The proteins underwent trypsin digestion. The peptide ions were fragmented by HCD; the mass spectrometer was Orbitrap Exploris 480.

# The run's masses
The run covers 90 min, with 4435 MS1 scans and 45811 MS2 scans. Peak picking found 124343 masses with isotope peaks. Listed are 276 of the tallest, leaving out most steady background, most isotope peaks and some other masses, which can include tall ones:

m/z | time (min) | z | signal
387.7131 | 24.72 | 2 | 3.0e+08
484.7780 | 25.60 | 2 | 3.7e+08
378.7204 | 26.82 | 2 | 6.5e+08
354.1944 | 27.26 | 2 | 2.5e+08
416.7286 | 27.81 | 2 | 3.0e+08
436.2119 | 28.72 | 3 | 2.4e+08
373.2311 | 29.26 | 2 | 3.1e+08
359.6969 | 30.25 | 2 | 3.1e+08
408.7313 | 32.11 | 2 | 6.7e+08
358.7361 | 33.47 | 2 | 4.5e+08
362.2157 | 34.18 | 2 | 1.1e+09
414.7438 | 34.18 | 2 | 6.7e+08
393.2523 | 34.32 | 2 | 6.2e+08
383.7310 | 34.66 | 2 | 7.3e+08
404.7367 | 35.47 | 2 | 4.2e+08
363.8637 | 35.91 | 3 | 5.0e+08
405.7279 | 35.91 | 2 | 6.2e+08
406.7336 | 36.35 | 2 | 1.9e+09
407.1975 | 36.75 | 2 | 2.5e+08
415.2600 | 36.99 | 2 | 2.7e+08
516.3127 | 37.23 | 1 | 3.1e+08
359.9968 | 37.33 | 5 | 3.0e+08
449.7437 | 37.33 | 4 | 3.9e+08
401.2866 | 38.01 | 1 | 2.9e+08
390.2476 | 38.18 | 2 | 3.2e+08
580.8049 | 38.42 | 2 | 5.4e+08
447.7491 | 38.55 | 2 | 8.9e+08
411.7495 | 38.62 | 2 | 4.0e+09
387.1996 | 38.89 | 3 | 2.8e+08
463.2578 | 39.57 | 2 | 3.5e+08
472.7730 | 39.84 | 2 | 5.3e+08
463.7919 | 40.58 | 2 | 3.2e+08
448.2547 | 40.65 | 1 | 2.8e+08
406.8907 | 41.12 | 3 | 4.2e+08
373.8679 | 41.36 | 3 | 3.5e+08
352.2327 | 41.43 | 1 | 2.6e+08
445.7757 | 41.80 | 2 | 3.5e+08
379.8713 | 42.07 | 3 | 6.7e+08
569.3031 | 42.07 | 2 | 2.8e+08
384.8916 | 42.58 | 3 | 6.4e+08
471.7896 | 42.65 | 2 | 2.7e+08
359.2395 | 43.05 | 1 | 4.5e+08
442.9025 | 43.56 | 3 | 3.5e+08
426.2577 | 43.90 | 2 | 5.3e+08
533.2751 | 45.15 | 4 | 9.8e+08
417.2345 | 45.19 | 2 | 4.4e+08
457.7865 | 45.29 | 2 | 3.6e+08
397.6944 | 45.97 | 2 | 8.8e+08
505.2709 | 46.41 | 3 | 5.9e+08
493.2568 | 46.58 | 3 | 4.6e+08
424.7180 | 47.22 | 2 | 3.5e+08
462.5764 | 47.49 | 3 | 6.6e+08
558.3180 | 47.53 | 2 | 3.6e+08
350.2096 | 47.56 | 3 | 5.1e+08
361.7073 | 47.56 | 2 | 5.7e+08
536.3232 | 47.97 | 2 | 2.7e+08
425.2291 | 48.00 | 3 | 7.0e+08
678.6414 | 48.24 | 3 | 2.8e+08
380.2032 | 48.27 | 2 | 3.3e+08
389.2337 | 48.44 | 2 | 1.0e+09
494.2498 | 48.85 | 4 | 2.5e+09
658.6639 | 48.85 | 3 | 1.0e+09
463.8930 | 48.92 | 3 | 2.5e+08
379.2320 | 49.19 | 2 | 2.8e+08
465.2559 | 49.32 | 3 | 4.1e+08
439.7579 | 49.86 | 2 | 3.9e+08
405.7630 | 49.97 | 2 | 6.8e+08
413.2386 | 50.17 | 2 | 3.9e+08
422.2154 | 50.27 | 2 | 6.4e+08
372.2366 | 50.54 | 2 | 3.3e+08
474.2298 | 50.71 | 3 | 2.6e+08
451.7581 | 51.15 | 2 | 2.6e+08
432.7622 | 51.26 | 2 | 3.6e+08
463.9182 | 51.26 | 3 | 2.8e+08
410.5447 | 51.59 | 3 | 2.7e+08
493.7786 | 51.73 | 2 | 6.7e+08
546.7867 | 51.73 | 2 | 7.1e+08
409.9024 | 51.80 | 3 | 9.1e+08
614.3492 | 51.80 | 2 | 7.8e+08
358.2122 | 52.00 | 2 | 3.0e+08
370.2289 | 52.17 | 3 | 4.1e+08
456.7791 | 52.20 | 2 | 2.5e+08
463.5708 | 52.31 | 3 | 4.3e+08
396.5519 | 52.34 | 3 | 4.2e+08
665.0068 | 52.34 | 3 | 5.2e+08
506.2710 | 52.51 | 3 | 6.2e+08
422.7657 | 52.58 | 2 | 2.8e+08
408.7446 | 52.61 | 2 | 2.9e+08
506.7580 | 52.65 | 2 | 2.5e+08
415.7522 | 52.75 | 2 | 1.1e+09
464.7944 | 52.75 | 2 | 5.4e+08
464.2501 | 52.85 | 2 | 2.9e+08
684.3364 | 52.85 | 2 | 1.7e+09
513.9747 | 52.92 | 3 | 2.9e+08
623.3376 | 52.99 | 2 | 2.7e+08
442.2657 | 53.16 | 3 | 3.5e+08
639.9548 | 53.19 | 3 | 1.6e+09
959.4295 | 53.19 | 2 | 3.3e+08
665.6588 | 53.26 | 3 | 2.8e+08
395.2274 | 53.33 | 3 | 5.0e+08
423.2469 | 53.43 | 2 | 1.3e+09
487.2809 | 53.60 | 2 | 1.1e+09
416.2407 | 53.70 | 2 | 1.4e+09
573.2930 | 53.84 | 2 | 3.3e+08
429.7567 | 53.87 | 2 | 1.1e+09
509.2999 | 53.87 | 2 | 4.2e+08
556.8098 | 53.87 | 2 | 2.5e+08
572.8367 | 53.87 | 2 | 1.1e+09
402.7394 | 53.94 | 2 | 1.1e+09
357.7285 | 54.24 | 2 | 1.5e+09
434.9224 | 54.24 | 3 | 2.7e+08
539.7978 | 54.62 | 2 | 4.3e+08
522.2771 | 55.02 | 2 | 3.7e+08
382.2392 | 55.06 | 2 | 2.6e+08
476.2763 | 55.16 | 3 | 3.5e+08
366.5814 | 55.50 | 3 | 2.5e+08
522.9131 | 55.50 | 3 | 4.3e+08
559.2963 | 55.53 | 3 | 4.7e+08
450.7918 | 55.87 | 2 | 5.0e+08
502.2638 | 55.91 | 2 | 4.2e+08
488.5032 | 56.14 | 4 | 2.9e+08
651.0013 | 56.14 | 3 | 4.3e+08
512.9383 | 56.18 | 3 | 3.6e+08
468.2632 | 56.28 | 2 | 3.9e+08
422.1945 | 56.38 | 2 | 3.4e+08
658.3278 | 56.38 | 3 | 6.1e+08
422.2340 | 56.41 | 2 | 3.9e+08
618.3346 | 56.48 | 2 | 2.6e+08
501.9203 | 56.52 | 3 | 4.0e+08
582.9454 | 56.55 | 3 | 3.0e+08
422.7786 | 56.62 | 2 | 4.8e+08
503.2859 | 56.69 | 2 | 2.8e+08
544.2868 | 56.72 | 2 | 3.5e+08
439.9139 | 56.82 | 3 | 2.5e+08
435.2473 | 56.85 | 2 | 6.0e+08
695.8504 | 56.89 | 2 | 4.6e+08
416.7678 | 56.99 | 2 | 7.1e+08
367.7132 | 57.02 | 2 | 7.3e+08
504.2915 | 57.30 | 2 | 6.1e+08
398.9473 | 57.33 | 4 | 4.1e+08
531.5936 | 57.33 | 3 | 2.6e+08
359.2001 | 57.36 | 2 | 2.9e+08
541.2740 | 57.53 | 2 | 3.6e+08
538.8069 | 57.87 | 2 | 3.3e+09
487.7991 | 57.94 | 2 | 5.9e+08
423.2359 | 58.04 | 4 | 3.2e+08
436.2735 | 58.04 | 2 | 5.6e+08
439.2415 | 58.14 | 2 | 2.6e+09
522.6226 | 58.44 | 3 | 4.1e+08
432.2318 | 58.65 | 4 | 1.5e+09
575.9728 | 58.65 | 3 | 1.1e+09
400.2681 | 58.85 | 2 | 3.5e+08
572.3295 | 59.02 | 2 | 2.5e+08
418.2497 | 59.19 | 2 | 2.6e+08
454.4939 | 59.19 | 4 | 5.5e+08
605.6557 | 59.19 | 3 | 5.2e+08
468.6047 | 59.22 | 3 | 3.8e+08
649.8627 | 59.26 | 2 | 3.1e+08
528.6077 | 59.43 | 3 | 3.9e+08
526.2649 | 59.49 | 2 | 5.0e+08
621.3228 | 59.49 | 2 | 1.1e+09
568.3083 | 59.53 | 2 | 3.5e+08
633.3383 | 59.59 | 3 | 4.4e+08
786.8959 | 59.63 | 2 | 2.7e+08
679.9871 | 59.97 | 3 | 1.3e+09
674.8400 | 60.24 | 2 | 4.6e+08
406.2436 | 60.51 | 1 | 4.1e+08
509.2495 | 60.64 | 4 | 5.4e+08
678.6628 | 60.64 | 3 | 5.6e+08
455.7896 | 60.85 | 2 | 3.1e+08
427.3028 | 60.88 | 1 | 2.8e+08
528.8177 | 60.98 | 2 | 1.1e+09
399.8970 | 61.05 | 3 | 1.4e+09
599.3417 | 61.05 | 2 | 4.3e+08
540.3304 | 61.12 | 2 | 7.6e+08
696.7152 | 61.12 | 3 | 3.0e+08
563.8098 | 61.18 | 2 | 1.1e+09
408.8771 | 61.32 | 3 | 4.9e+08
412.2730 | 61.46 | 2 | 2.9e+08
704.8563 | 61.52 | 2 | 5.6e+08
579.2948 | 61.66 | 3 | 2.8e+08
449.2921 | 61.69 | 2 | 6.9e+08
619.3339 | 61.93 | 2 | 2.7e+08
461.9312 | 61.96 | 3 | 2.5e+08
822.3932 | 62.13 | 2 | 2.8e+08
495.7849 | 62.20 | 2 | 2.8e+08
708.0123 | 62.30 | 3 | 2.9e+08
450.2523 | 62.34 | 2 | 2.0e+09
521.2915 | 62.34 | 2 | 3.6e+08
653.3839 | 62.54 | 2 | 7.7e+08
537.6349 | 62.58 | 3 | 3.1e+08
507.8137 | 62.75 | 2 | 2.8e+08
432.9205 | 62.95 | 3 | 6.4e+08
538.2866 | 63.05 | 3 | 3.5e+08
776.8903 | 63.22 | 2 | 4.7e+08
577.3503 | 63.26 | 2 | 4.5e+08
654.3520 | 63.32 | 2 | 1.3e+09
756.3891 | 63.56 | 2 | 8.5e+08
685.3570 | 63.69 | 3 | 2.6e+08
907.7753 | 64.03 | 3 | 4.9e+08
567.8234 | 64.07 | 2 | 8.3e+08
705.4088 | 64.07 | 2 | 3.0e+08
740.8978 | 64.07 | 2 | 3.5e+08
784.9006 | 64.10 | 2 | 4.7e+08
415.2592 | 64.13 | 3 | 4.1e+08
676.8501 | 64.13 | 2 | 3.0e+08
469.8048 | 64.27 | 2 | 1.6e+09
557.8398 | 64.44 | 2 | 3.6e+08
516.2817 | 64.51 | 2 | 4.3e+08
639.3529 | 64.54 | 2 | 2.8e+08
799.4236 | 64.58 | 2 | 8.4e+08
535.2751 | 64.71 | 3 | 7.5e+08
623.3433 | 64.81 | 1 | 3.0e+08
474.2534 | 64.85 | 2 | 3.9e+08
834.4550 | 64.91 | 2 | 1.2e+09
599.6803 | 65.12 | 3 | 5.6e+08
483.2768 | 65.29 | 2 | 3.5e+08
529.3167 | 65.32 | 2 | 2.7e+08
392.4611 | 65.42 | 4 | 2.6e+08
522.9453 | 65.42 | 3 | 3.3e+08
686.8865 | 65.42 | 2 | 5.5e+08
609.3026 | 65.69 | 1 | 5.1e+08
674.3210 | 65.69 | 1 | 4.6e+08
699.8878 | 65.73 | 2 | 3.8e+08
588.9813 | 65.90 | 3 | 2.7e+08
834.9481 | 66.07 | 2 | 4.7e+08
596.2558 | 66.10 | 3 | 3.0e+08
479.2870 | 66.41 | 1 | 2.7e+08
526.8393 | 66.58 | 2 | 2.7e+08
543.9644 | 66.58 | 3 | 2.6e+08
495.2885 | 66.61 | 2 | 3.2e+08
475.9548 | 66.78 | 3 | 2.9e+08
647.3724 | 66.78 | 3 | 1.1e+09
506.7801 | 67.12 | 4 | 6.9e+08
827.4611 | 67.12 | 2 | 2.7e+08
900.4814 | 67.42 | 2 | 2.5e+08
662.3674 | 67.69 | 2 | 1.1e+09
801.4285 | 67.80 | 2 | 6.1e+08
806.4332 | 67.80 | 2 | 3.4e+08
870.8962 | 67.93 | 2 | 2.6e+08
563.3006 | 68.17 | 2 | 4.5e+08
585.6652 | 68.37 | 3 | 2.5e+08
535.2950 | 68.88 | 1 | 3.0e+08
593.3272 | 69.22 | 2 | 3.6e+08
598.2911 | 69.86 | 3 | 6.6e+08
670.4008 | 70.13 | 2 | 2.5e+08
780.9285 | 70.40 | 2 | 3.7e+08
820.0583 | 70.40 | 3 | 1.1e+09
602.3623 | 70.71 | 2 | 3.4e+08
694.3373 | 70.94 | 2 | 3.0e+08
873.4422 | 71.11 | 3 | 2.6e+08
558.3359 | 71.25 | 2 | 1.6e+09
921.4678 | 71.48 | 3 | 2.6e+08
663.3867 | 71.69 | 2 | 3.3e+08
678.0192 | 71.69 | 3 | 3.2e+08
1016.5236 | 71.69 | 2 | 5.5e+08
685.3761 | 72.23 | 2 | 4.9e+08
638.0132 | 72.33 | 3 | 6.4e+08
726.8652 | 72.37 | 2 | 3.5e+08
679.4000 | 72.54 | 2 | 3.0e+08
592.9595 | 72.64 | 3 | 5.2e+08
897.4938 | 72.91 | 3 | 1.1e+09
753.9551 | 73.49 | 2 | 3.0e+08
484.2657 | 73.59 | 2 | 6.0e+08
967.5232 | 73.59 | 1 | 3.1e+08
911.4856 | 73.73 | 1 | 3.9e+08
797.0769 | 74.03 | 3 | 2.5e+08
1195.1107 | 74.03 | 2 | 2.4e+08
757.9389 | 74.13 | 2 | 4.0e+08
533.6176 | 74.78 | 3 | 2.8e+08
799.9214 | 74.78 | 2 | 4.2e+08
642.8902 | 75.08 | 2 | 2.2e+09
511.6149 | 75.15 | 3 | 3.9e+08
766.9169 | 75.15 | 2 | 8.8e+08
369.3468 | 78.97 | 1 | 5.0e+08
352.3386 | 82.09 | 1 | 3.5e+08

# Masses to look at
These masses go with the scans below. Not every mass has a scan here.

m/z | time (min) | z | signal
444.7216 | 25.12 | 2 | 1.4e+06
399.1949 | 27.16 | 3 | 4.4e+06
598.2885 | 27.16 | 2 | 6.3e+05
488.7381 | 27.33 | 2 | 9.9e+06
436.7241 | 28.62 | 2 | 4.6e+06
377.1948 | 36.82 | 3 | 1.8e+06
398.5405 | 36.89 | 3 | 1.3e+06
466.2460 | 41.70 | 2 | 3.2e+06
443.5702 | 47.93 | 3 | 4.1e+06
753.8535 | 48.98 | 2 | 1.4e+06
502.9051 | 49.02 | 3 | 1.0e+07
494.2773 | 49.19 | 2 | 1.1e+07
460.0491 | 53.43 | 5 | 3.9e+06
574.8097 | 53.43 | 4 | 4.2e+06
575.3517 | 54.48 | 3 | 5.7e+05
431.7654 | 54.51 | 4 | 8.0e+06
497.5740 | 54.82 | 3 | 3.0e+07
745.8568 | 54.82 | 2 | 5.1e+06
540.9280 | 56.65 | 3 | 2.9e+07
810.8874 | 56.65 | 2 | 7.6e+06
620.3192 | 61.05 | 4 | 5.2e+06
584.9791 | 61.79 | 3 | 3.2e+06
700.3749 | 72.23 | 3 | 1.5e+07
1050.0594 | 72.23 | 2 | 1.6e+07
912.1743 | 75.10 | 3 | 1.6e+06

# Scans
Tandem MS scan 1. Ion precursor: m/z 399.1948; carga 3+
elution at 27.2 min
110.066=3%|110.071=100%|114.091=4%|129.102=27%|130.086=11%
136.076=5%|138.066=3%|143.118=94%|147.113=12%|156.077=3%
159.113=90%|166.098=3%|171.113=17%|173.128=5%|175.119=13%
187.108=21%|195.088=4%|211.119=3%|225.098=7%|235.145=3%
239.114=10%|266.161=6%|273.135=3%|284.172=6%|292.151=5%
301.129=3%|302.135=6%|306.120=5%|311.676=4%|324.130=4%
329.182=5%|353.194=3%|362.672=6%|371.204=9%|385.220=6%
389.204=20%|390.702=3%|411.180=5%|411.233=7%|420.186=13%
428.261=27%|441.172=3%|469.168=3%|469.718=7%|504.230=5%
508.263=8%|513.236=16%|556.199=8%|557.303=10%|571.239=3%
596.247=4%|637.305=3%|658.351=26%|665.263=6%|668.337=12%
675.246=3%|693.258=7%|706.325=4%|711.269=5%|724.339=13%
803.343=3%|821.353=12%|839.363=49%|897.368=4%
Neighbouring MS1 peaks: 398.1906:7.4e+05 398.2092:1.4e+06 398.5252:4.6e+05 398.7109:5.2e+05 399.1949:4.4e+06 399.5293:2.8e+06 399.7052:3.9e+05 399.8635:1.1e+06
Best candidate: AVSVDSEHSHK
Confidence: near certain, 99%
Ions assigned:
immonium H: 110.071
y1-H2O: 129.102
y1-NH3: 130.086
a2: 143.118
y1: 147.113
int. VS-CO: 159.113
b2: 171.113
int. VS: 187.108
int. HS: 225.098
y2-H2O: 266.161
y2: 284.172
int. SVD: 302.135
y3-H2O: 353.194
y6^2: 362.672
y3: 371.204
y7-H2O^2: 411.180
y7^2: 420.186
int. SEHS: 441.172
int. DSEH: 469.168
y8^2: 469.718
y9-H2O^2: 504.230
y4: 508.263
y9^2: 513.236
y5: 637.305
y6-H2O: 706.325
y6: 724.339
y7-H2O: 821.353
y7: 839.363

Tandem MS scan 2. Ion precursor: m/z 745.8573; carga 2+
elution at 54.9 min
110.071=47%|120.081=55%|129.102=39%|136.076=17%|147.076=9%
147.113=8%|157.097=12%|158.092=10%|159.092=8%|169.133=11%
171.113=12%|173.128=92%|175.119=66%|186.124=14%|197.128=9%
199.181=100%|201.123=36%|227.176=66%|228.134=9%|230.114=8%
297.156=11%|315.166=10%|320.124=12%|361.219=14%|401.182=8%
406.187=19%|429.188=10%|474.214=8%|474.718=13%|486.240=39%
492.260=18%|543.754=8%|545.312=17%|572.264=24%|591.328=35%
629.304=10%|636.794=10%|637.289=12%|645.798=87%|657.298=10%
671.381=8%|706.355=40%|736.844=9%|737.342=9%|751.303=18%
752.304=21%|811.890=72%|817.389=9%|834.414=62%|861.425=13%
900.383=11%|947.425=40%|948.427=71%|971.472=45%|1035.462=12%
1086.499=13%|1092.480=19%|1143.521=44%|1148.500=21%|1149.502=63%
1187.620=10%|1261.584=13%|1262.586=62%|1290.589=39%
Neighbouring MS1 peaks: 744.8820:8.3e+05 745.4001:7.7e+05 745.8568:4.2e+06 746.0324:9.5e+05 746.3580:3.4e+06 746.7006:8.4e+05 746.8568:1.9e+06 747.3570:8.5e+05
Best candidate: SIFGDHQDVMSVR
Confidence: near certain, 99%
Ions assigned:
immonium H: 110.071
immonium F: 120.081
y1-NH3: 158.092
a2: 173.128
y1: 175.119
b2: 201.123
int. FGD: 320.124
y3: 361.219
y8^2: 486.240
y4: 492.260
y9^2: 543.754
y10^2: 572.264
y5: 591.328
a6: 629.304
y11-H2O^2: 636.794
y11-NH3^2: 637.289
y11^2: 645.798
b6: 657.298
y6: 706.355
p-H2O^2: 736.844
p-NH3^2: 737.342
y7-NH3: 817.389
y7: 834.414
b8: 900.383
y8: 971.472
y9: 1086.499
y10: 1143.521
y11: 1290.589

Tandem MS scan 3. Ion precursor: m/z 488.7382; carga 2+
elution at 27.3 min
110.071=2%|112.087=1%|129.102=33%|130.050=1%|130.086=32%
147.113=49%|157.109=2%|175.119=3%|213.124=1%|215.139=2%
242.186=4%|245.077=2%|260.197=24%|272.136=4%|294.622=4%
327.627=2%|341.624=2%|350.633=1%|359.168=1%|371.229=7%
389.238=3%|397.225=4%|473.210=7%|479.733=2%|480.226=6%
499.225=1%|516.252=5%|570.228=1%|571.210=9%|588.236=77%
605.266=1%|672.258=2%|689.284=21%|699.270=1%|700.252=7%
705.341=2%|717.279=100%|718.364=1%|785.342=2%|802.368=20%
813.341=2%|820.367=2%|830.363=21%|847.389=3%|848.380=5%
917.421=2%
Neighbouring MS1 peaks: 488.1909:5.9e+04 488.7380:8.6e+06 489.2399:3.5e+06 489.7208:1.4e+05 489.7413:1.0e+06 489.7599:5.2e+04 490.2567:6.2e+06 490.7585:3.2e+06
Best candidate: RDSNDELK
Confidence: near certain, 99%
Ions assigned:
immonium R-NH3: 112.087
y1-H2O: 129.102
y1-NH3: 130.086
y1: 147.113
y2-H2O: 242.186
int. DE: 245.077
y2: 260.197
b2: 272.136
b5^2: 294.622
b6-NH3^2: 350.633
b3: 359.168
y3-H2O: 371.229
y3: 389.238
b4: 473.210
p-H2O^2: 479.733
p-NH3^2: 480.226
b5-H2O: 570.228
b5-NH3: 571.210
b5: 588.236
a6: 689.284
b6-H2O: 699.270
b6-NH3: 700.252
y6: 705.341
b6: 717.279
a7: 802.368
b7-NH3: 813.341
y7: 820.367
b7: 830.363

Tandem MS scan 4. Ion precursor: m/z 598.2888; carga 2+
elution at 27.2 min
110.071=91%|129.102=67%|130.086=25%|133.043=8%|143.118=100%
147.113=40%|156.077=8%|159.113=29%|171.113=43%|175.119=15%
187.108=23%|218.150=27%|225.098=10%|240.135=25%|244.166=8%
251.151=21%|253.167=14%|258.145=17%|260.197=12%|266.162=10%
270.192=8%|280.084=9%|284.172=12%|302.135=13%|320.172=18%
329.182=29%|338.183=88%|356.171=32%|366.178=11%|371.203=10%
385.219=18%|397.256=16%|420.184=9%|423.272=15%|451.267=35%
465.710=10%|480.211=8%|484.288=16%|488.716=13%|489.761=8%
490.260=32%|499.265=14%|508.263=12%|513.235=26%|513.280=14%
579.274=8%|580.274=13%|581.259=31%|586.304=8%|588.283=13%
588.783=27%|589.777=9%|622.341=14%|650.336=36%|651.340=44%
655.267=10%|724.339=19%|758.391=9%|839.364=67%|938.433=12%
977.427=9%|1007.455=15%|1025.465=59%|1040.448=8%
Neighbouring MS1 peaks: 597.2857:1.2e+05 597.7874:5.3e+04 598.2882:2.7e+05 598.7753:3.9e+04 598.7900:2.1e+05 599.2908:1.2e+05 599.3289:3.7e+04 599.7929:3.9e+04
Same neutral mass as scan 1, at another charge and at about the same time. Shared peaks include that scan's y1, y2, y3, y4, y6, y7, y7^2 and y9^2.
Best candidate: AVSVDSEHSHK
Confidence: near certain, 99%
Ions assigned:
immonium H: 110.071
y1-H2O: 129.102
y1-NH3: 130.086
a2: 143.118
y1: 147.113
int. VS-CO: 159.113
b2: 171.113
int. VS: 187.108
int. HS: 225.098
b3-H2O: 240.135
b3: 258.145
y2-H2O: 266.162
y2: 284.172
int. SVD: 302.135
y3: 371.203
y7^2: 420.184
y4: 508.263
y9^2: 513.235
p-NH3^2: 589.777
y6: 724.339
y7: 839.364
y8: 938.433
y9-H2O: 1007.455
y9: 1025.465

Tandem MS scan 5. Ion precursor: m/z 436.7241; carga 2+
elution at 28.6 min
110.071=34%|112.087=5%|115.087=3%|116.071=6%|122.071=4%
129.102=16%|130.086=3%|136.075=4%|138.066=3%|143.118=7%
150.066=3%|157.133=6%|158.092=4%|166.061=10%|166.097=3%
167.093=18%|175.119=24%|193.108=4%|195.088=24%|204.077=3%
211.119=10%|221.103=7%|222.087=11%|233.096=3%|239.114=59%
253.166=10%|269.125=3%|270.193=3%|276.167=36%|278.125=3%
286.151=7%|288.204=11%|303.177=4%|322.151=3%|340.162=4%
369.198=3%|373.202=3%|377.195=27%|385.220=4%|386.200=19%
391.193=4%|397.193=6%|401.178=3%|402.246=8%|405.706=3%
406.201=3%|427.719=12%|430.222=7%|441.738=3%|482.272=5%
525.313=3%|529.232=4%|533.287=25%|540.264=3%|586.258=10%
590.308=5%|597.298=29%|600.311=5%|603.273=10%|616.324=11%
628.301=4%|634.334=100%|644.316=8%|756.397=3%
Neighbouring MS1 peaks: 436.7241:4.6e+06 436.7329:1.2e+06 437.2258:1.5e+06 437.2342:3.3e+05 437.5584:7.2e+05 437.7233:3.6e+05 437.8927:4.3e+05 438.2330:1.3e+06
Best candidate: THTMVQR
Confidence: near certain, 99%
Ions assigned:
immonium H: 110.071
immonium R-NH3: 112.087
y1-NH3: 158.092
y1: 175.119
a2: 211.119
b2-H2O: 221.103
int. TM: 233.096
b2: 239.114
y2-NH3: 286.151
y2: 303.177
b3-H2O: 322.151
b3: 340.162
y6-H2O^2: 377.195
y3-NH3: 385.220
y6^2: 386.200
y3: 402.246
p-H2O^2: 427.719
y4: 533.287
y5-H2O: 616.324
y5: 634.334

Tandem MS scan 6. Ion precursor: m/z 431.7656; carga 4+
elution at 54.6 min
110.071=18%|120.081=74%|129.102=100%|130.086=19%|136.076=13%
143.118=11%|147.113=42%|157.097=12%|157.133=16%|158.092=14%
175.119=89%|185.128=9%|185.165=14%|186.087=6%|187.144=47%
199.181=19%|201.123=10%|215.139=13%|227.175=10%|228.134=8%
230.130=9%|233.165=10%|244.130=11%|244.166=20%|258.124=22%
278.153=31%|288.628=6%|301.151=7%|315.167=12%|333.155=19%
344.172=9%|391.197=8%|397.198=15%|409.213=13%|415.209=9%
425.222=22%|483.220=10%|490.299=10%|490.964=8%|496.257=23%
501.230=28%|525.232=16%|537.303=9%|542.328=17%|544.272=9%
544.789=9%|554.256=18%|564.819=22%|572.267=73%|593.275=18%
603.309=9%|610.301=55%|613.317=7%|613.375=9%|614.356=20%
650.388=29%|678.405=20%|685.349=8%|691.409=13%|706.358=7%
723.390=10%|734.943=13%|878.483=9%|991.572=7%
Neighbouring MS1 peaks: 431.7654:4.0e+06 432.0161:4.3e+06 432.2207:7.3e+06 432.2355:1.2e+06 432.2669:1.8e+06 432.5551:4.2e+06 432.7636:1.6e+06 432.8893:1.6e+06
Best candidate: VGVIKVHLYRPFAPK
Confidence: near certain, 99%
Ions assigned:
immonium H: 110.071
immonium F: 120.081
a2: 129.102
y1-NH3: 130.086
immonium Y: 136.076
y1: 147.113
b2: 157.097
y2: 244.166
y12^3: 490.299
y14^3: 542.328
y9^2: 564.819
y10^2: 614.356
y11^2: 678.405
y12^2: 734.943
y7: 878.483
y8: 991.572
Probably mixed in: KDAEGALNAFMK, 3+, precursor 432.22. Ions: b2 244.130, y2 278.153, b3 315.167, y3 425.222, y4 496.257, b5 501.230, b6 572.267, y5 610.301, b7 685.349, y6 723.390

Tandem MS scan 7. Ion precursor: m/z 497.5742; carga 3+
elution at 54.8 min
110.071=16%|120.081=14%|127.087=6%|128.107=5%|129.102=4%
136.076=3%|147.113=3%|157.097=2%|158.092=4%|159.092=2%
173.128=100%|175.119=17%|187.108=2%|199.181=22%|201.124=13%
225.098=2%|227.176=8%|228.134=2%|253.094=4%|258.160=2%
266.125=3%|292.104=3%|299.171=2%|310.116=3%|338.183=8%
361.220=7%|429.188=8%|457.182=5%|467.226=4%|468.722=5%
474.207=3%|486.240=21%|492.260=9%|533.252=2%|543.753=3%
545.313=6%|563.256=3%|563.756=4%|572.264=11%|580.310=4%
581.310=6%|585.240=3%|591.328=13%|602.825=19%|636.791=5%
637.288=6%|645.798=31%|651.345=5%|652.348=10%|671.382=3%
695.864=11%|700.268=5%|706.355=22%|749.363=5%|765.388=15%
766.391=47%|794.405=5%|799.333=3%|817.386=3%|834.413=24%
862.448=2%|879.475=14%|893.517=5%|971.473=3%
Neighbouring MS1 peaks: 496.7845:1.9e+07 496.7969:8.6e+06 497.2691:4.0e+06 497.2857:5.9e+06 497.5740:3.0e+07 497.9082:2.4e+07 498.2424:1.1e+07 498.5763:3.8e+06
Same neutral mass as scan 2, at another charge and at about the same time. Shared peaks include scan 2's y5, y6, y7, y8, y8^2, y9^2, y10^2 and y11^2.
Best candidate: SIFGDHQDVMSVR
Confidence: near certain, 99%
Ions assigned:
immonium H: 110.071
immonium F: 120.081
y1-NH3: 158.092
a2: 173.128
y1: 175.119
int. SV: 187.108
b2: 201.124
int. DH-CO: 225.098
int. DH: 253.094
int. HQ: 266.125
int. GDH: 310.116
y3: 361.220
int. FGDH: 457.182
y8^2: 486.240
y4: 492.260
y9^2: 543.753
y10-H2O^2: 563.256
y10-NH3^2: 563.756
y10^2: 572.264
y5: 591.328
y11-H2O^2: 636.791
y11-NH3^2: 637.288
y11^2: 645.798
y6: 706.355
y7-NH3: 817.386
y7: 834.413
y8: 971.473

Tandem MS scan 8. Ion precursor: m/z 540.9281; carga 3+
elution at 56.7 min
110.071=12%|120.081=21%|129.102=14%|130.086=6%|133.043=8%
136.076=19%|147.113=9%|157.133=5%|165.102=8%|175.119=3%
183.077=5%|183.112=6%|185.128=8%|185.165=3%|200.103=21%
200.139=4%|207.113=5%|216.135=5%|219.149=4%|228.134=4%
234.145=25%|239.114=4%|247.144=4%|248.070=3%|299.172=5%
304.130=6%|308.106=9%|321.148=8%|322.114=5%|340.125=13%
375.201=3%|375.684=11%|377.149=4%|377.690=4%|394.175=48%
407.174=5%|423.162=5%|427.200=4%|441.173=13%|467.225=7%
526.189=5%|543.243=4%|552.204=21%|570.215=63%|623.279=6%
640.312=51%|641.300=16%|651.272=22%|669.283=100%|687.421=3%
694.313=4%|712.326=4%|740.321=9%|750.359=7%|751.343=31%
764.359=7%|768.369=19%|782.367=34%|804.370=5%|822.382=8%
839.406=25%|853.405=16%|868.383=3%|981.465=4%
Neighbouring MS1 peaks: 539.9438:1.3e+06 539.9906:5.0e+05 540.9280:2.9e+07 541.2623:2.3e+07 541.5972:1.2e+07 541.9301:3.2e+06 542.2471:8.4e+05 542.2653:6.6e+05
Best candidate: SDHTEVIAQVFC[Carbamidomethyl]SK
Confidence: near certain, 99%
Ions assigned:
immonium H: 110.071
immonium F: 120.081
y1-H2O: 129.102
y1-NH3: 130.086
immonium C(cam): 133.043
y1: 147.113
int. IA-CO: 157.133
int. IA: 185.128
int. AQ: 200.103
int. QV-CO: 200.139
y2-H2O: 216.135
int. VF-CO: 219.149
int. QV: 228.134
y2: 234.145
int. HT: 239.114
int. VF: 247.144
int. C[Carbamidomethyl]S: 248.070
int. AQV: 299.172
int. FC[Carbamidomethyl]: 308.106
b3-H2O: 322.114
b3: 340.125
int. QVF: 375.201
y6-H2O^2: 375.684
y3-NH3: 377.149
y3: 394.175
int. VFC[Carbamidomethyl]: 407.174
b4-H2O: 423.162
b4: 441.173
int. HTEV: 467.225
b5-H2O: 552.204
b5: 570.215
y5: 640.312
b6-H2O: 651.272
b6: 669.283
b12^2: 694.313
y6-H2O: 750.359
y6-NH3: 751.343
b7-H2O: 764.359
y6: 768.369
b7: 782.367
y7-NH3: 822.382
y7: 839.406
b8: 853.405
b9: 981.465

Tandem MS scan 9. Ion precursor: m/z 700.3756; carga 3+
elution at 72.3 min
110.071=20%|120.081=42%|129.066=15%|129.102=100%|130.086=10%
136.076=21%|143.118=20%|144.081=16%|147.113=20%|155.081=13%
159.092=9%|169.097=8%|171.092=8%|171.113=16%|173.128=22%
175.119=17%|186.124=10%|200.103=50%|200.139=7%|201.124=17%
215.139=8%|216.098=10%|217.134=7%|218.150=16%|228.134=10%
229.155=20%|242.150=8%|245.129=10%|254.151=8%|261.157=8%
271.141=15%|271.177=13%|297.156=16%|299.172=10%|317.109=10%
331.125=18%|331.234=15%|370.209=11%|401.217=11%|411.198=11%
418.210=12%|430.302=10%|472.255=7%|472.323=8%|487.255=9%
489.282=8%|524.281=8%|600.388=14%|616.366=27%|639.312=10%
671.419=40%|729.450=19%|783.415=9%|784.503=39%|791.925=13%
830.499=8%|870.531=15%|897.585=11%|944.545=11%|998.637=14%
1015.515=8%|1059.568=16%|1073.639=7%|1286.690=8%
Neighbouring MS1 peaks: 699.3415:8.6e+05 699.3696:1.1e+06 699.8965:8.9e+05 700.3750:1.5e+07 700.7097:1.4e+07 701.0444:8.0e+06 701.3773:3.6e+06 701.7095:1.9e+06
Best candidate: GAAVAFPAQNLDNTLGEVLAK
Confidence: near certain, 99%
Ions assigned:
immonium F: 120.081
b2: 129.066
y1-H2O: 129.102
y1-NH3: 130.086
y1: 147.113
b3: 200.103
y2-H2O: 200.139
y2-NH3: 201.124
y2: 218.150
int. AAV: 242.150
a4: 271.177
int. PAQ: 297.156
b4: 299.172
int. DNT: 331.125
y3: 331.234
b5: 370.209
int. PAQN: 411.198
y4: 430.302
int. PAQNL: 524.281
y6: 616.366
int. PAQNLD: 639.312
y7: 729.450
y15-NH3^2: 783.415
y15^2: 791.925
y8: 830.499
y9: 944.545
y10: 1059.568
y12: 1286.690

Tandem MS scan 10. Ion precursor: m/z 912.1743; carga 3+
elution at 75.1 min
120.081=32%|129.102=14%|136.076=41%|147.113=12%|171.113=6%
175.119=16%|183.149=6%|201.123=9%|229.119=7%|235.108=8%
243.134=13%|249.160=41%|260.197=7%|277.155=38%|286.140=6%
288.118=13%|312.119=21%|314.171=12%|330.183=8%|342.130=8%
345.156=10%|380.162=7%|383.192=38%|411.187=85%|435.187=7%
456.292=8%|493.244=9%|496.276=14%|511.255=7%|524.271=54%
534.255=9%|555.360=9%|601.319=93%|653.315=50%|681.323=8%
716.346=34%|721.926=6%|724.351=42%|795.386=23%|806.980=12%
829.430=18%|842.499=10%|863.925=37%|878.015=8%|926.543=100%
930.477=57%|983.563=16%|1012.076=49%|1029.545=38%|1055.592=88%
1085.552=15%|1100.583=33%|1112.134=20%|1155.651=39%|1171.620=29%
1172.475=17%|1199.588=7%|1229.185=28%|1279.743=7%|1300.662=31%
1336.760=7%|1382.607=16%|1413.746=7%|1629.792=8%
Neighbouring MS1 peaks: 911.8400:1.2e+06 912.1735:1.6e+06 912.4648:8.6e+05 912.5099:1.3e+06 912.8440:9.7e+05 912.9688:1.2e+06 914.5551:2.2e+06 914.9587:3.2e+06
Best candidate: LYFSLSGNPAAAVVNYELLVRPALR picked at isotope +1
Confidence: near certain, 99%
Ions assigned:
immonium F: 120.081
immonium Y: 136.076
y1: 175.119
a2: 249.160
b2: 277.155
y4: 456.292
b4-H2O: 493.244
b4: 511.255
y12^2: 721.926
y14^2: 806.980
y15^2: 842.499
y16^2: 878.015
y17^2: 926.543
y18^2: 983.563
y19^2: 1012.076
y20^2: 1055.592
y21^2: 1112.134
y22^2: 1155.651
y23^2: 1229.185

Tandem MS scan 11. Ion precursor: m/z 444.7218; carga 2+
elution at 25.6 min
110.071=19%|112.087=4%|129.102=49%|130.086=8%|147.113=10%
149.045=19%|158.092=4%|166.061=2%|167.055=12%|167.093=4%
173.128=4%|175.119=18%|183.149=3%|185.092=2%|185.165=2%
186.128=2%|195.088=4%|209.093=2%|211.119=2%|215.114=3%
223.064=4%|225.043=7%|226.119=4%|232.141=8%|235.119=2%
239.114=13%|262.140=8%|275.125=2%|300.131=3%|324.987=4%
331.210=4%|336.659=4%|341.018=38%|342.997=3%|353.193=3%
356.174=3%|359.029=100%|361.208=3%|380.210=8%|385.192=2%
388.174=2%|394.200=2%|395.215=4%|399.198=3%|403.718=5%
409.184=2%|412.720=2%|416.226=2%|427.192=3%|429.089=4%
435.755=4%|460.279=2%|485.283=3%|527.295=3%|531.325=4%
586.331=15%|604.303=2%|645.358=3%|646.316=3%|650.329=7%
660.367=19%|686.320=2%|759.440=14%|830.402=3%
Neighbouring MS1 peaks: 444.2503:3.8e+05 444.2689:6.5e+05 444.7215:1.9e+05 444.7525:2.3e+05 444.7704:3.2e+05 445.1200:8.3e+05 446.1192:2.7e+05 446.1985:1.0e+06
Against scan 5, the neutral mass is about 16.00 Da heavier. Shared peaks include scan 5's b2 and y1. Shifted by that mass, divided by the ion's charge: scan 5's y5 to 650.329, y6^2 to 394.200.
Best candidate: THTM[Oxidation]VQR
Confidence: very likely, 85%
Ions assigned:
immonium H: 110.071
immonium R-NH3: 112.087
y1-NH3: 158.092
y1: 175.119
a2: 211.119
b2: 239.114
y6-H2O^2: 385.192
y6^2: 394.200
p-CH4SO^2: 412.720
y4-CH4SO: 485.283
y5-CH4SO: 586.331
y5: 650.329

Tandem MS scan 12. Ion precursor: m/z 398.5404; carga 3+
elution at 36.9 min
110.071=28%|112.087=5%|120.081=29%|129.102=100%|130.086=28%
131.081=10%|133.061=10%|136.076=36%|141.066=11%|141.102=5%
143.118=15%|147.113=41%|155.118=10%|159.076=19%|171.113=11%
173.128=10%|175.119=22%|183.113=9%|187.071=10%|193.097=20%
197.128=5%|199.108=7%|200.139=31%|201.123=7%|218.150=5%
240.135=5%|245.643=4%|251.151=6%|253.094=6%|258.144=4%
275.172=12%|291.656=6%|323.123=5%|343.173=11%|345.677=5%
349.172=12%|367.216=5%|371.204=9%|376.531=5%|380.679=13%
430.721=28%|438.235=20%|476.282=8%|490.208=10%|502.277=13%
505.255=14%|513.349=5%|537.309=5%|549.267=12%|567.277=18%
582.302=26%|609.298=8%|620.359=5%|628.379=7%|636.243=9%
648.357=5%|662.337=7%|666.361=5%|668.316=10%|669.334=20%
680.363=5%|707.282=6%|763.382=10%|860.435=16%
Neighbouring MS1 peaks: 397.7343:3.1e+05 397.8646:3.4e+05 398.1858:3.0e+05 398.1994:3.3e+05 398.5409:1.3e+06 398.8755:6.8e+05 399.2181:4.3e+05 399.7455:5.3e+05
Best candidate: LGYPTKEEEK
Confidence: very likely, 90%
Ions assigned:
y1-H2O: 129.102
y1-NH3: 130.086
immonium Y: 136.076
a2: 143.118
y1: 147.113
b2: 171.113
y2-H2O: 258.144
y7^2: 430.721
y5: 662.337
y6: 763.382
y7: 860.435

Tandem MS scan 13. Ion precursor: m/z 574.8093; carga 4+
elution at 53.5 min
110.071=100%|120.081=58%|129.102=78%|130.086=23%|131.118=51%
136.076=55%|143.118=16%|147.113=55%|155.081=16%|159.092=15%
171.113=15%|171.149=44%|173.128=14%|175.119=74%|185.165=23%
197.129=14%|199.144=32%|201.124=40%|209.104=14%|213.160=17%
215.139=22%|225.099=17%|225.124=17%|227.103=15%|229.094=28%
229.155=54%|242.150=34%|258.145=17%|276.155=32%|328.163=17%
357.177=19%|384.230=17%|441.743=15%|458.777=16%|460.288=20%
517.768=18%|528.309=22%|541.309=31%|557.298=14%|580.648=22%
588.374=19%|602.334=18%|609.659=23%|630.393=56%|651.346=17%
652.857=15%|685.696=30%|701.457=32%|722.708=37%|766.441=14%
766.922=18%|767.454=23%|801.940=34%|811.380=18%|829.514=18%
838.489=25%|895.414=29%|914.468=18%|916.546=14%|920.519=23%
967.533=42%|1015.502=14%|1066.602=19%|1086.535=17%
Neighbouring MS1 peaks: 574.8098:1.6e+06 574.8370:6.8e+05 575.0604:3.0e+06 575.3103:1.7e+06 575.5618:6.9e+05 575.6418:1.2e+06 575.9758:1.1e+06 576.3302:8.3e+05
Best candidate: LQDISHAVQTHVEAHGLSVVR
Confidence: near certain, 99%
Ions assigned:
immonium H: 110.071
y1: 175.119
b2-NH3: 225.124
b2: 242.150
int. GLS: 258.145
b3: 357.177
y7^2: 384.230
y4: 460.288
b5: 557.298
y16^3: 580.648
y11^2: 602.334
y17^3: 609.659
y6: 630.393
y12^2: 652.857
y19^3: 685.696
y7: 767.454
y15^2: 801.940
y8: 838.489
y9: 967.533
y10: 1066.602

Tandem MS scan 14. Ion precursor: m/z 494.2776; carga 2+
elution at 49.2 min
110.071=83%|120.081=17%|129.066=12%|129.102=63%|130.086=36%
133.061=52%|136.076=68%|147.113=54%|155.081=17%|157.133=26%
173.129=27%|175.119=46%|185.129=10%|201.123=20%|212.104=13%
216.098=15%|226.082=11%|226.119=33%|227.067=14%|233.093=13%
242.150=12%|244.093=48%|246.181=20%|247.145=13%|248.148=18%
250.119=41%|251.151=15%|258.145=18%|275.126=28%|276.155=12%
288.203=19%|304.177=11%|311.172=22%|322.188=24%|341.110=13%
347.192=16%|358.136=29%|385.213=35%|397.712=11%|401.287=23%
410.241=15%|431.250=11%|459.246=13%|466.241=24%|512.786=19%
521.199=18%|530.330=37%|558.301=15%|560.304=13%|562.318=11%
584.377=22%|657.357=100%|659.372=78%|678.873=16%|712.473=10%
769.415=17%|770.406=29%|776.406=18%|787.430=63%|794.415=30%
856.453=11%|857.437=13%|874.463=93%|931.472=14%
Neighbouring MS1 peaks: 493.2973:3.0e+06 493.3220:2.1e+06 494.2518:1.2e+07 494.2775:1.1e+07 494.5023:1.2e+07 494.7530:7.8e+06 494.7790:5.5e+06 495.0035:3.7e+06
Best candidate: LSQEEILR
Confidence: near certain, 99%
Ions assigned:
a2: 173.129
y1: 175.119
b2: 201.123
y2: 288.203
b3-H2O: 311.172
y6-H2O^2: 385.213
y3: 401.287
y4: 530.330
y5: 659.372
y6-H2O: 769.415
y6-NH3: 770.406
y6: 787.430
y7-H2O: 856.453
y7-NH3: 857.437
y7: 874.463
Probably mixed in: DQNYPGAIAIHHPNVAEK, 4+, precursor 494.25. Ions: y1 147.113, b2 244.093, y2 276.155, y3 347.192, b3 358.136, b4 521.199, y5 560.304, y6 657.357, y7 794.415, y8 931.472

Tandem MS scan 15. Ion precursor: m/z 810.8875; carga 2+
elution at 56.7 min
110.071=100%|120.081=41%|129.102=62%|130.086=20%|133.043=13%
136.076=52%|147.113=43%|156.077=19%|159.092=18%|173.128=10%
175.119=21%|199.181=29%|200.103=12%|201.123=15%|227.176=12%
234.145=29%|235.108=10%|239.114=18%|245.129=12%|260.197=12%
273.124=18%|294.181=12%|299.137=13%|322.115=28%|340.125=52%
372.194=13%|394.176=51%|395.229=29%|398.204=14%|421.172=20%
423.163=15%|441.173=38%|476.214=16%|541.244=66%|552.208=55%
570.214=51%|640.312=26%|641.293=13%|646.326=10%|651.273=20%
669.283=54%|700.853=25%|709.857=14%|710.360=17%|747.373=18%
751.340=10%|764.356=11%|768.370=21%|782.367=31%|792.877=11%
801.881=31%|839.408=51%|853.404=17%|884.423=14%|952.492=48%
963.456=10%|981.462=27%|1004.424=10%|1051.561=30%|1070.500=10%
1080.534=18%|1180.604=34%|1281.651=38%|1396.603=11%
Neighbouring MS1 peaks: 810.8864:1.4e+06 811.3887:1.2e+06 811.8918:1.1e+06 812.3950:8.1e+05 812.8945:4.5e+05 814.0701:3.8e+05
The same neutral mass as scan 8, at another charge and at about the same time. Shared peaks include scan 8's b8, b9, y1, y2, y3, y5, y6 and y7.
Best candidate: SDHTEVIAQVFC[Carbamidomethyl]SK
Confidence: near certain, 99%
Ions assigned:
immonium H: 110.071
immonium F: 120.081
y1-H2O: 129.102
y1-NH3: 130.086
immonium C(cam): 133.043
y1: 147.113
int. AQ: 200.103
y2: 234.145
int. HT: 239.114
b3-H2O: 322.115
b3: 340.125
y3: 394.176
b4-H2O: 423.163
b4: 441.173
y4: 541.244
b5-H2O: 552.208
b5: 570.214
y5: 640.312
a6: 641.293
b6-H2O: 651.273
b6: 669.283
y12-H2O^2: 700.853
y12^2: 709.857
y12^2 13C: 710.360
y6-NH3: 751.340
b7-H2O: 764.356
y6: 768.370
b7: 782.367
p-H2O^2: 801.881
y7: 839.408
b8: 853.404
y8: 952.492
b9-H2O: 963.456
b9: 981.462
y9: 1051.561
b10: 1080.534
y10: 1180.604
y11: 1281.651

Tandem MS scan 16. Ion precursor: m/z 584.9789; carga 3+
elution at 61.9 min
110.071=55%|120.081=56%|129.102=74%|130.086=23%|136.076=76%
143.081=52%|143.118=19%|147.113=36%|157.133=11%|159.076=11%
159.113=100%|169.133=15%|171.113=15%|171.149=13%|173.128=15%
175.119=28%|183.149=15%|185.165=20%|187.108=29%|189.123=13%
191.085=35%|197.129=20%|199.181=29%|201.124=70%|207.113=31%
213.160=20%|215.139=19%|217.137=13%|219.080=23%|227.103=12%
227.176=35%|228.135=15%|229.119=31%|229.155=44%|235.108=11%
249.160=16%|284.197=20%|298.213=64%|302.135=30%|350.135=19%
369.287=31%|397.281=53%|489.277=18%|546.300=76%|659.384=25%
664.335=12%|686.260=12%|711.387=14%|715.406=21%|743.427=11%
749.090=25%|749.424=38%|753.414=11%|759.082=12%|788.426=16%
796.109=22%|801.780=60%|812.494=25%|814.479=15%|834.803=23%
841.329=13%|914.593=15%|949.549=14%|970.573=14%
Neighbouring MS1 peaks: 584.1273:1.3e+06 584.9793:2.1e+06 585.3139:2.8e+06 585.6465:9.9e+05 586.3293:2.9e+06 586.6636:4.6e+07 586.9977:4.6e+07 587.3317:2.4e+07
Best candidate: SMITEEIHLNPVLEK
Confidence: very likely, 90%
Ions assigned:
immonium H: 110.071
y1-H2O: 129.102
y1-NH3: 130.086
y1: 147.113
a2: 191.085
b2: 219.080
y12^2: 711.387
y7: 812.494
y8: 949.549

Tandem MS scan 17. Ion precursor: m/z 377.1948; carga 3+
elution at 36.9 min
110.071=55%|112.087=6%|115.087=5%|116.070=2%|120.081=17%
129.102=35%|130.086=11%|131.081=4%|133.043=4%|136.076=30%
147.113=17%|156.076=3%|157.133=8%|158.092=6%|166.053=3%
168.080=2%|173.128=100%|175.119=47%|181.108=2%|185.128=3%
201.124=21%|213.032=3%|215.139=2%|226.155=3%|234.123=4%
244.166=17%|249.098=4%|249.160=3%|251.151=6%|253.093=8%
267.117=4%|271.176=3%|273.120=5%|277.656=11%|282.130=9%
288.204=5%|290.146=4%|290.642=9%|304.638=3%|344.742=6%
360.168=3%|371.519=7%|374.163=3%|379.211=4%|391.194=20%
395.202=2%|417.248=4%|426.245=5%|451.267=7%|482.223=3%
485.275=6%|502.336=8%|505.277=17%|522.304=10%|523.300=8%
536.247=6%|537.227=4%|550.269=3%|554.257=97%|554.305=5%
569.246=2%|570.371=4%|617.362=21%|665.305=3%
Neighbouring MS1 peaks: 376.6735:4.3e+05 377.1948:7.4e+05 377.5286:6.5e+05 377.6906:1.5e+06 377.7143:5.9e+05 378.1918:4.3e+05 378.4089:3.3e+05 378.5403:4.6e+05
Best candidate: C[Carbamidomethyl]GRPHAYIR
Confidence: toss-up, 50%
Close rivals: C[Carbamidomethyl]GRPHAYLR (toss-up, 50%)
These differ only by I and L, which have the same mass.
Ions assigned, assuming the first:
immonium H: 110.071
immonium R-NH3: 112.087
a1: 133.043
immonium Y: 136.076
y1-NH3: 158.092
y1: 175.119
y2-NH3: 271.176
y2: 288.204
b5^2: 304.638
p-NH3^3: 371.519
b3: 374.163
y3: 451.267
y8^2: 485.275
y4-NH3: 505.277
y4: 522.304

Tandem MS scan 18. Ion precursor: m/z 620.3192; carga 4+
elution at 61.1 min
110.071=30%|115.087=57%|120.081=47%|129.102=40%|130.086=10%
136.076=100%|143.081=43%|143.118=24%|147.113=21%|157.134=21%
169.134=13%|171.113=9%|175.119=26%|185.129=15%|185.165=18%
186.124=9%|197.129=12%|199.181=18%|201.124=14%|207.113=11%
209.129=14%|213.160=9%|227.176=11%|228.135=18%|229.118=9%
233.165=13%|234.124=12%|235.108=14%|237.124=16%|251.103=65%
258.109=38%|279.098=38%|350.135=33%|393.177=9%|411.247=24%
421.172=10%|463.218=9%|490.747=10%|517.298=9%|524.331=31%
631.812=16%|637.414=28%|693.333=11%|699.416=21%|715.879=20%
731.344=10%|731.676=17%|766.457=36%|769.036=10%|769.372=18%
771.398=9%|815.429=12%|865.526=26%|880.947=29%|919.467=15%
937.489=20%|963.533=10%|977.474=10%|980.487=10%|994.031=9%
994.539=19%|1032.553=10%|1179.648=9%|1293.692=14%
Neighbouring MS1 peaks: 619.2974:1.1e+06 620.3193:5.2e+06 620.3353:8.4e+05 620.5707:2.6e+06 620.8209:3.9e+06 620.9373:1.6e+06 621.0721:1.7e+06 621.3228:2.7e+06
Best candidate: AADYALIMAQHNNAEVEIIHVR
Confidence: near certain, 99%
Ions assigned:
immonium H: 110.071
a2: 115.087
immonium Y: 136.076
b2: 143.081
int. AL-CO: 157.134
y1: 175.119
int. AL: 185.129
int. LI-CO: 199.181
int. EV-CO: 201.124
int. YA-CO: 207.113
int. LI: 227.176
int. EV: 229.118
int. YA: 235.108
int. DY-CO: 251.103
b3: 258.109
int. DY: 279.098
int. ADY: 350.135
a4: 393.177
y3: 411.247
b4: 421.172
int. DYAL: 463.218
y4: 524.331
y5: 637.414
y12^2: 715.879
y6: 766.457
y13-NH3^2: 771.398
y14^2: 815.429
y7: 865.526
y15^2: 880.947
y16^2: 937.489
y17^2: 994.031
y17^2 13C: 994.539
y10: 1179.648
y11: 1293.692

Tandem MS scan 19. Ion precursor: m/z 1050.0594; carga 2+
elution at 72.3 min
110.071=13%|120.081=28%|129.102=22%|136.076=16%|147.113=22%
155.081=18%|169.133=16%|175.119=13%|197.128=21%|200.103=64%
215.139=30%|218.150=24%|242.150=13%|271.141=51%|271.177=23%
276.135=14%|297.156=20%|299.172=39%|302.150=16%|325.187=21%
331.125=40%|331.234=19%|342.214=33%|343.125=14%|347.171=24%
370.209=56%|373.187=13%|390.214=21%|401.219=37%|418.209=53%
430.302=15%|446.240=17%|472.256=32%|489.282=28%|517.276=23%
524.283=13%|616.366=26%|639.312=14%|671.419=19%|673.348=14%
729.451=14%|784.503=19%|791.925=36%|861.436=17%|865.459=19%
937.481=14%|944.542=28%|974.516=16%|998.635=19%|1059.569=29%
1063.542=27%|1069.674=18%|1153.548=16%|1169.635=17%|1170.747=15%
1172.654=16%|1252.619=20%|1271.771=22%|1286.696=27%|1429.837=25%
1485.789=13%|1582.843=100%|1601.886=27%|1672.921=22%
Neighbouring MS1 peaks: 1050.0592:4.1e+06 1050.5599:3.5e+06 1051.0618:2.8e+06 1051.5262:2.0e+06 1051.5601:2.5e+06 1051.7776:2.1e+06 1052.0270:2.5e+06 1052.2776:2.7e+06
Same neutral mass as scan 9, in a different charge state and at about the same time. The peaks in common include that scan's y3, y4, y6, y7, y9, y10, y12 and y15^2.
Best candidate: GAAVAFPAQNLDNTLGEVLAK
Confidence: near certain, 99%
Ions assigned:
immonium F: 120.081
y1-H2O: 129.102
y1: 147.113
b3: 200.103
y2: 218.150
int. AAV: 242.150
a4: 271.177
int. PAQ: 297.156
b4: 299.172
int. DNT: 331.125
y3: 331.234
a5: 342.214
b5: 370.209
y4: 430.302
a6: 489.282
b6: 517.276
int. PAQNL: 524.283
y6: 616.366
int. PAQNLD: 639.312
y7: 729.451
y15^2: 791.925
y16^2: 865.459
y9: 944.542
y10: 1059.569
y11: 1172.654
y12: 1286.696
y14: 1485.789
y15: 1582.843

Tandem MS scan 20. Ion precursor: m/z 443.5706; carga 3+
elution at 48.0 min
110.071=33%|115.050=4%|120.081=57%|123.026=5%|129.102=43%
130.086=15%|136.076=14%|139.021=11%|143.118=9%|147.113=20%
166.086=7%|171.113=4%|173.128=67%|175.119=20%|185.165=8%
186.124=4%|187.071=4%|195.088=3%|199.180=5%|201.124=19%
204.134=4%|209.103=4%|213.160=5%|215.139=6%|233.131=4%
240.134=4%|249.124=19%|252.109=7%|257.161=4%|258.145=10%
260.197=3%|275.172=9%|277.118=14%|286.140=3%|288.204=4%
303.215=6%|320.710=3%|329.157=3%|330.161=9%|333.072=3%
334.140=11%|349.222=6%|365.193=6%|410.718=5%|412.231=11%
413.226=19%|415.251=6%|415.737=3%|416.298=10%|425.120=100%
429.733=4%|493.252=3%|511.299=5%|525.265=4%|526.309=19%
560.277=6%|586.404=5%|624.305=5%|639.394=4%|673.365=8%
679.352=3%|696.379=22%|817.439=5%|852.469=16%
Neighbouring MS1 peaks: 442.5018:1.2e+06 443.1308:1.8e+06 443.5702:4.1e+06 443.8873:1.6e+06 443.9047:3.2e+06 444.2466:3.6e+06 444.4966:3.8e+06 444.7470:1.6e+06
Best candidate: TVFEGVGQVHAGK
Confidence: near certain, 99%
Ions assigned:
immonium H: 110.071
immonium F: 120.081
y1-H2O: 129.102
y1-NH3: 130.086
y1: 147.113
a2: 173.128
y2-H2O: 186.124
b2: 201.124
y2: 204.134
y3-H2O: 257.161
y3-NH3: 258.145
y3: 275.172
int. EGV: 286.140
int. FEG: 334.140
int. QVH: 365.193
y4: 412.231
y5: 511.299
y7-NH3: 679.352
y7: 696.379
y9: 852.469

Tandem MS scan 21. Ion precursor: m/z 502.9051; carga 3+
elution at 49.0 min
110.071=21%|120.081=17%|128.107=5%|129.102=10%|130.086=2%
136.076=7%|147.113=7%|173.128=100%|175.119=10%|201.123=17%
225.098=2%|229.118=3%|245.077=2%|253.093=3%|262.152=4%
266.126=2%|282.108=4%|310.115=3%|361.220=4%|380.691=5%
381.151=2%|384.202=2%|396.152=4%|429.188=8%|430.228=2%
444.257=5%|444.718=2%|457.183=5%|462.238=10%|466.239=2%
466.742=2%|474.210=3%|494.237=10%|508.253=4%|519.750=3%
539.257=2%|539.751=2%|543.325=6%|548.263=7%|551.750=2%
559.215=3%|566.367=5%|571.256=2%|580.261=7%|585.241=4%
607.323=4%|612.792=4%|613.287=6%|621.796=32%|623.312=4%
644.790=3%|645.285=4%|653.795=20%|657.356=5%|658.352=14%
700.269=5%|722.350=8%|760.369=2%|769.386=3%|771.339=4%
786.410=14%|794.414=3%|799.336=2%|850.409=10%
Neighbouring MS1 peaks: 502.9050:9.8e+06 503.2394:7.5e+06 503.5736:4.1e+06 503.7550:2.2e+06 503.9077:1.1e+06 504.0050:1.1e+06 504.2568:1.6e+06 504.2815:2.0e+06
Against scan 7, this peptide measures about 15.99 Da heavier. Shared peaks include scan 7's b2, y1 and y3. Shifted by that mass, divided by the ion's charge: scan 7's y4 to 508.253, y5 to 607.323, y6 to 722.350, y7 to 850.409, y8^2 to 494.237.
Best candidate: SIFGDHQDVM[Oxidation]SVR
Confidence: near certain, 99%
Ions assigned:
immonium H: 110.071
immonium F: 120.081
a2: 173.128
y1: 175.119
b2: 201.123
int. DH-CO: 225.098
int. DH: 253.093
int. HQ: 266.126
int. GDH: 310.115
y3: 361.220
int. DHQ: 381.151
y4-CH4SO: 444.257
int. FGDH: 457.183
y8-CH4SO^2: 462.238
y8^2: 494.237
y4: 508.253
y9-CH4SO^2: 519.750
y5-CH4SO: 543.325
y10-CH4SO^2: 548.263
y9^2: 551.750
y10-H2O^2: 571.256
y10^2: 580.261
y5: 607.323
y11-CH4SO^2: 621.796
y11-H2O^2: 644.790
y11-NH3^2: 645.285
y11^2: 653.795
y6-CH4SO: 658.352
y6: 722.350
y7-CH4SO: 786.410
y7: 850.409

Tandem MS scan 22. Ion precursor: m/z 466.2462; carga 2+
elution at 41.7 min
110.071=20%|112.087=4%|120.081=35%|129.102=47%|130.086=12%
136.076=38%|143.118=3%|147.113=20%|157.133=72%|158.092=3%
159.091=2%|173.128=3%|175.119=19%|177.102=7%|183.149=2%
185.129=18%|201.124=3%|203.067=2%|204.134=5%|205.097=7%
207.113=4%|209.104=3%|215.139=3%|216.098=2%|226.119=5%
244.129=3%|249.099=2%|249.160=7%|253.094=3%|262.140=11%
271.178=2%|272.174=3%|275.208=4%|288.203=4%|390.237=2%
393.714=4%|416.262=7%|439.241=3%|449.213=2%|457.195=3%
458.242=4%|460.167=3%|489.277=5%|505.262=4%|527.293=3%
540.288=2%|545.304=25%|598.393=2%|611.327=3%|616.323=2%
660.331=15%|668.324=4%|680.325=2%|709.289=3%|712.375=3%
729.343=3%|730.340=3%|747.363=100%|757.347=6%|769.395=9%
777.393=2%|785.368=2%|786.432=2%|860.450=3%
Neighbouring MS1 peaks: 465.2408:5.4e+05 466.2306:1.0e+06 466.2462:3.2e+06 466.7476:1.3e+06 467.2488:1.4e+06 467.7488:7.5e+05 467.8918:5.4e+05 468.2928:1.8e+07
Best candidate: ALSDEQLR
Confidence: near certain, 99%
Ions assigned:
immonium R-NH3: 112.087
a2: 157.133
y1-NH3: 158.092
int. LS-CO: 173.128
y1: 175.119
b2: 185.129
int. LS: 201.124
int. SD: 203.067
y2-NH3: 271.178
y2: 288.203
y3: 416.262
int. SDEQ: 460.167
y4-H2O: 527.293
y4: 545.304
y5: 660.331
y6-NH3: 730.340
y6: 747.363
y7: 860.450

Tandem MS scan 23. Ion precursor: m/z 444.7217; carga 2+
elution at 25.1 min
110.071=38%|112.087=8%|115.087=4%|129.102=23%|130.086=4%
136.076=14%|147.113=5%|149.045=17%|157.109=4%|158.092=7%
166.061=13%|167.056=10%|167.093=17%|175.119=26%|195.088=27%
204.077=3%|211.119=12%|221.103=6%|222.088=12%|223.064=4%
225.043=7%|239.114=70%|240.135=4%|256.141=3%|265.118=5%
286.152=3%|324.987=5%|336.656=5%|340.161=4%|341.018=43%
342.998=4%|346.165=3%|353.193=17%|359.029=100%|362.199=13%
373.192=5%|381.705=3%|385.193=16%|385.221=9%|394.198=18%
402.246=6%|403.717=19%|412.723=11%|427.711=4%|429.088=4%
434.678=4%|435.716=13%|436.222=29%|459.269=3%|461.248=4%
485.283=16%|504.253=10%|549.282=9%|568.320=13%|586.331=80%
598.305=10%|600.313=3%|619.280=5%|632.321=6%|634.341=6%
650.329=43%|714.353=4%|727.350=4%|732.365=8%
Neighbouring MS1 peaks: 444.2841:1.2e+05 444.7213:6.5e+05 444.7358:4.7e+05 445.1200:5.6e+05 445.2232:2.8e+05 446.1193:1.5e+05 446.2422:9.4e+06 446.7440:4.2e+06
Same precursor as scan 11 and at about the same time. Recurring here: that scan's b2, y1, y5 and y6^2.
Best candidate: THTM[Oxidation]VQR
Confidence: near certain, 99%
Ions assigned:
immonium H: 110.071
immonium R-NH3: 112.087
y1-H2O: 157.109
y1-NH3: 158.092
y1: 175.119
a2: 211.119
b2-H2O: 221.103
b2: 239.114
y2-NH3: 286.152
b3: 340.161
y6-CH4SO^2: 362.199
y6-H2O^2: 385.193
y3-NH3: 385.221
y6^2: 394.198
y3: 402.246
p-CH4SO^2: 412.723
p-H2O^2: 435.716
y4-CH4SO: 485.283
y4: 549.282
y5-CH4SO: 586.331
y5-H2O: 632.321
y5: 650.329

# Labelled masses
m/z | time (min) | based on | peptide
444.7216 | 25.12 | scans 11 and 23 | THTM[Oxidation]VQR
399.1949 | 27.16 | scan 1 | AVSVDSEHSHK
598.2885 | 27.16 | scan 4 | AVSVDSEHSHK
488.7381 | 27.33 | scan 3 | RDSNDELK
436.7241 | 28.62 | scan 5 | THTMVQR
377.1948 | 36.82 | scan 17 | C[Carbamidomethyl]GRPHAYIR (I or L uncertain)
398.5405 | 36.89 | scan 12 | LGYPTKEEEK
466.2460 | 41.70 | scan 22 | ALSDEQLR
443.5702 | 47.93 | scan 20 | TVFEGVGQVHAGK
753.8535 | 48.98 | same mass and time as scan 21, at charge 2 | SIFGDHQDVM[Oxidation]SVR
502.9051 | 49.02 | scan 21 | SIFGDHQDVM[Oxidation]SVR
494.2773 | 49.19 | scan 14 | LSQEEILR
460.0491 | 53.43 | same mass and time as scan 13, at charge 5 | LQDISHAVQTHVEAHGLSVVR
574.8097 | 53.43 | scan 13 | LQDISHAVQTHVEAHGLSVVR
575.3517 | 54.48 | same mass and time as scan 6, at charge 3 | VGVIKVHLYRPFAPK
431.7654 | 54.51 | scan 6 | VGVIKVHLYRPFAPK
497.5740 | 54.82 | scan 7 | SIFGDHQDVMSVR
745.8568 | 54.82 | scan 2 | SIFGDHQDVMSVR
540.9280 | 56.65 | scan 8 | SDHTEVIAQVFC[Carbamidomethyl]SK
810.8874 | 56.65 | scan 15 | SDHTEVIAQVFC[Carbamidomethyl]SK
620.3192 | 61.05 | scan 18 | AADYALIMAQHNNAEVEIIHVR
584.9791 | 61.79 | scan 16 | SMITEEIHLNPVLEK
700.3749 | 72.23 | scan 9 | GAAVAFPAQNLDNTLGEVLAK
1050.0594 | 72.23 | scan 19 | GAAVAFPAQNLDNTLGEVLAK
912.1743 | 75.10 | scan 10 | LYFSLSGNPAAAVVNYELLVRPALR picked at isotope +1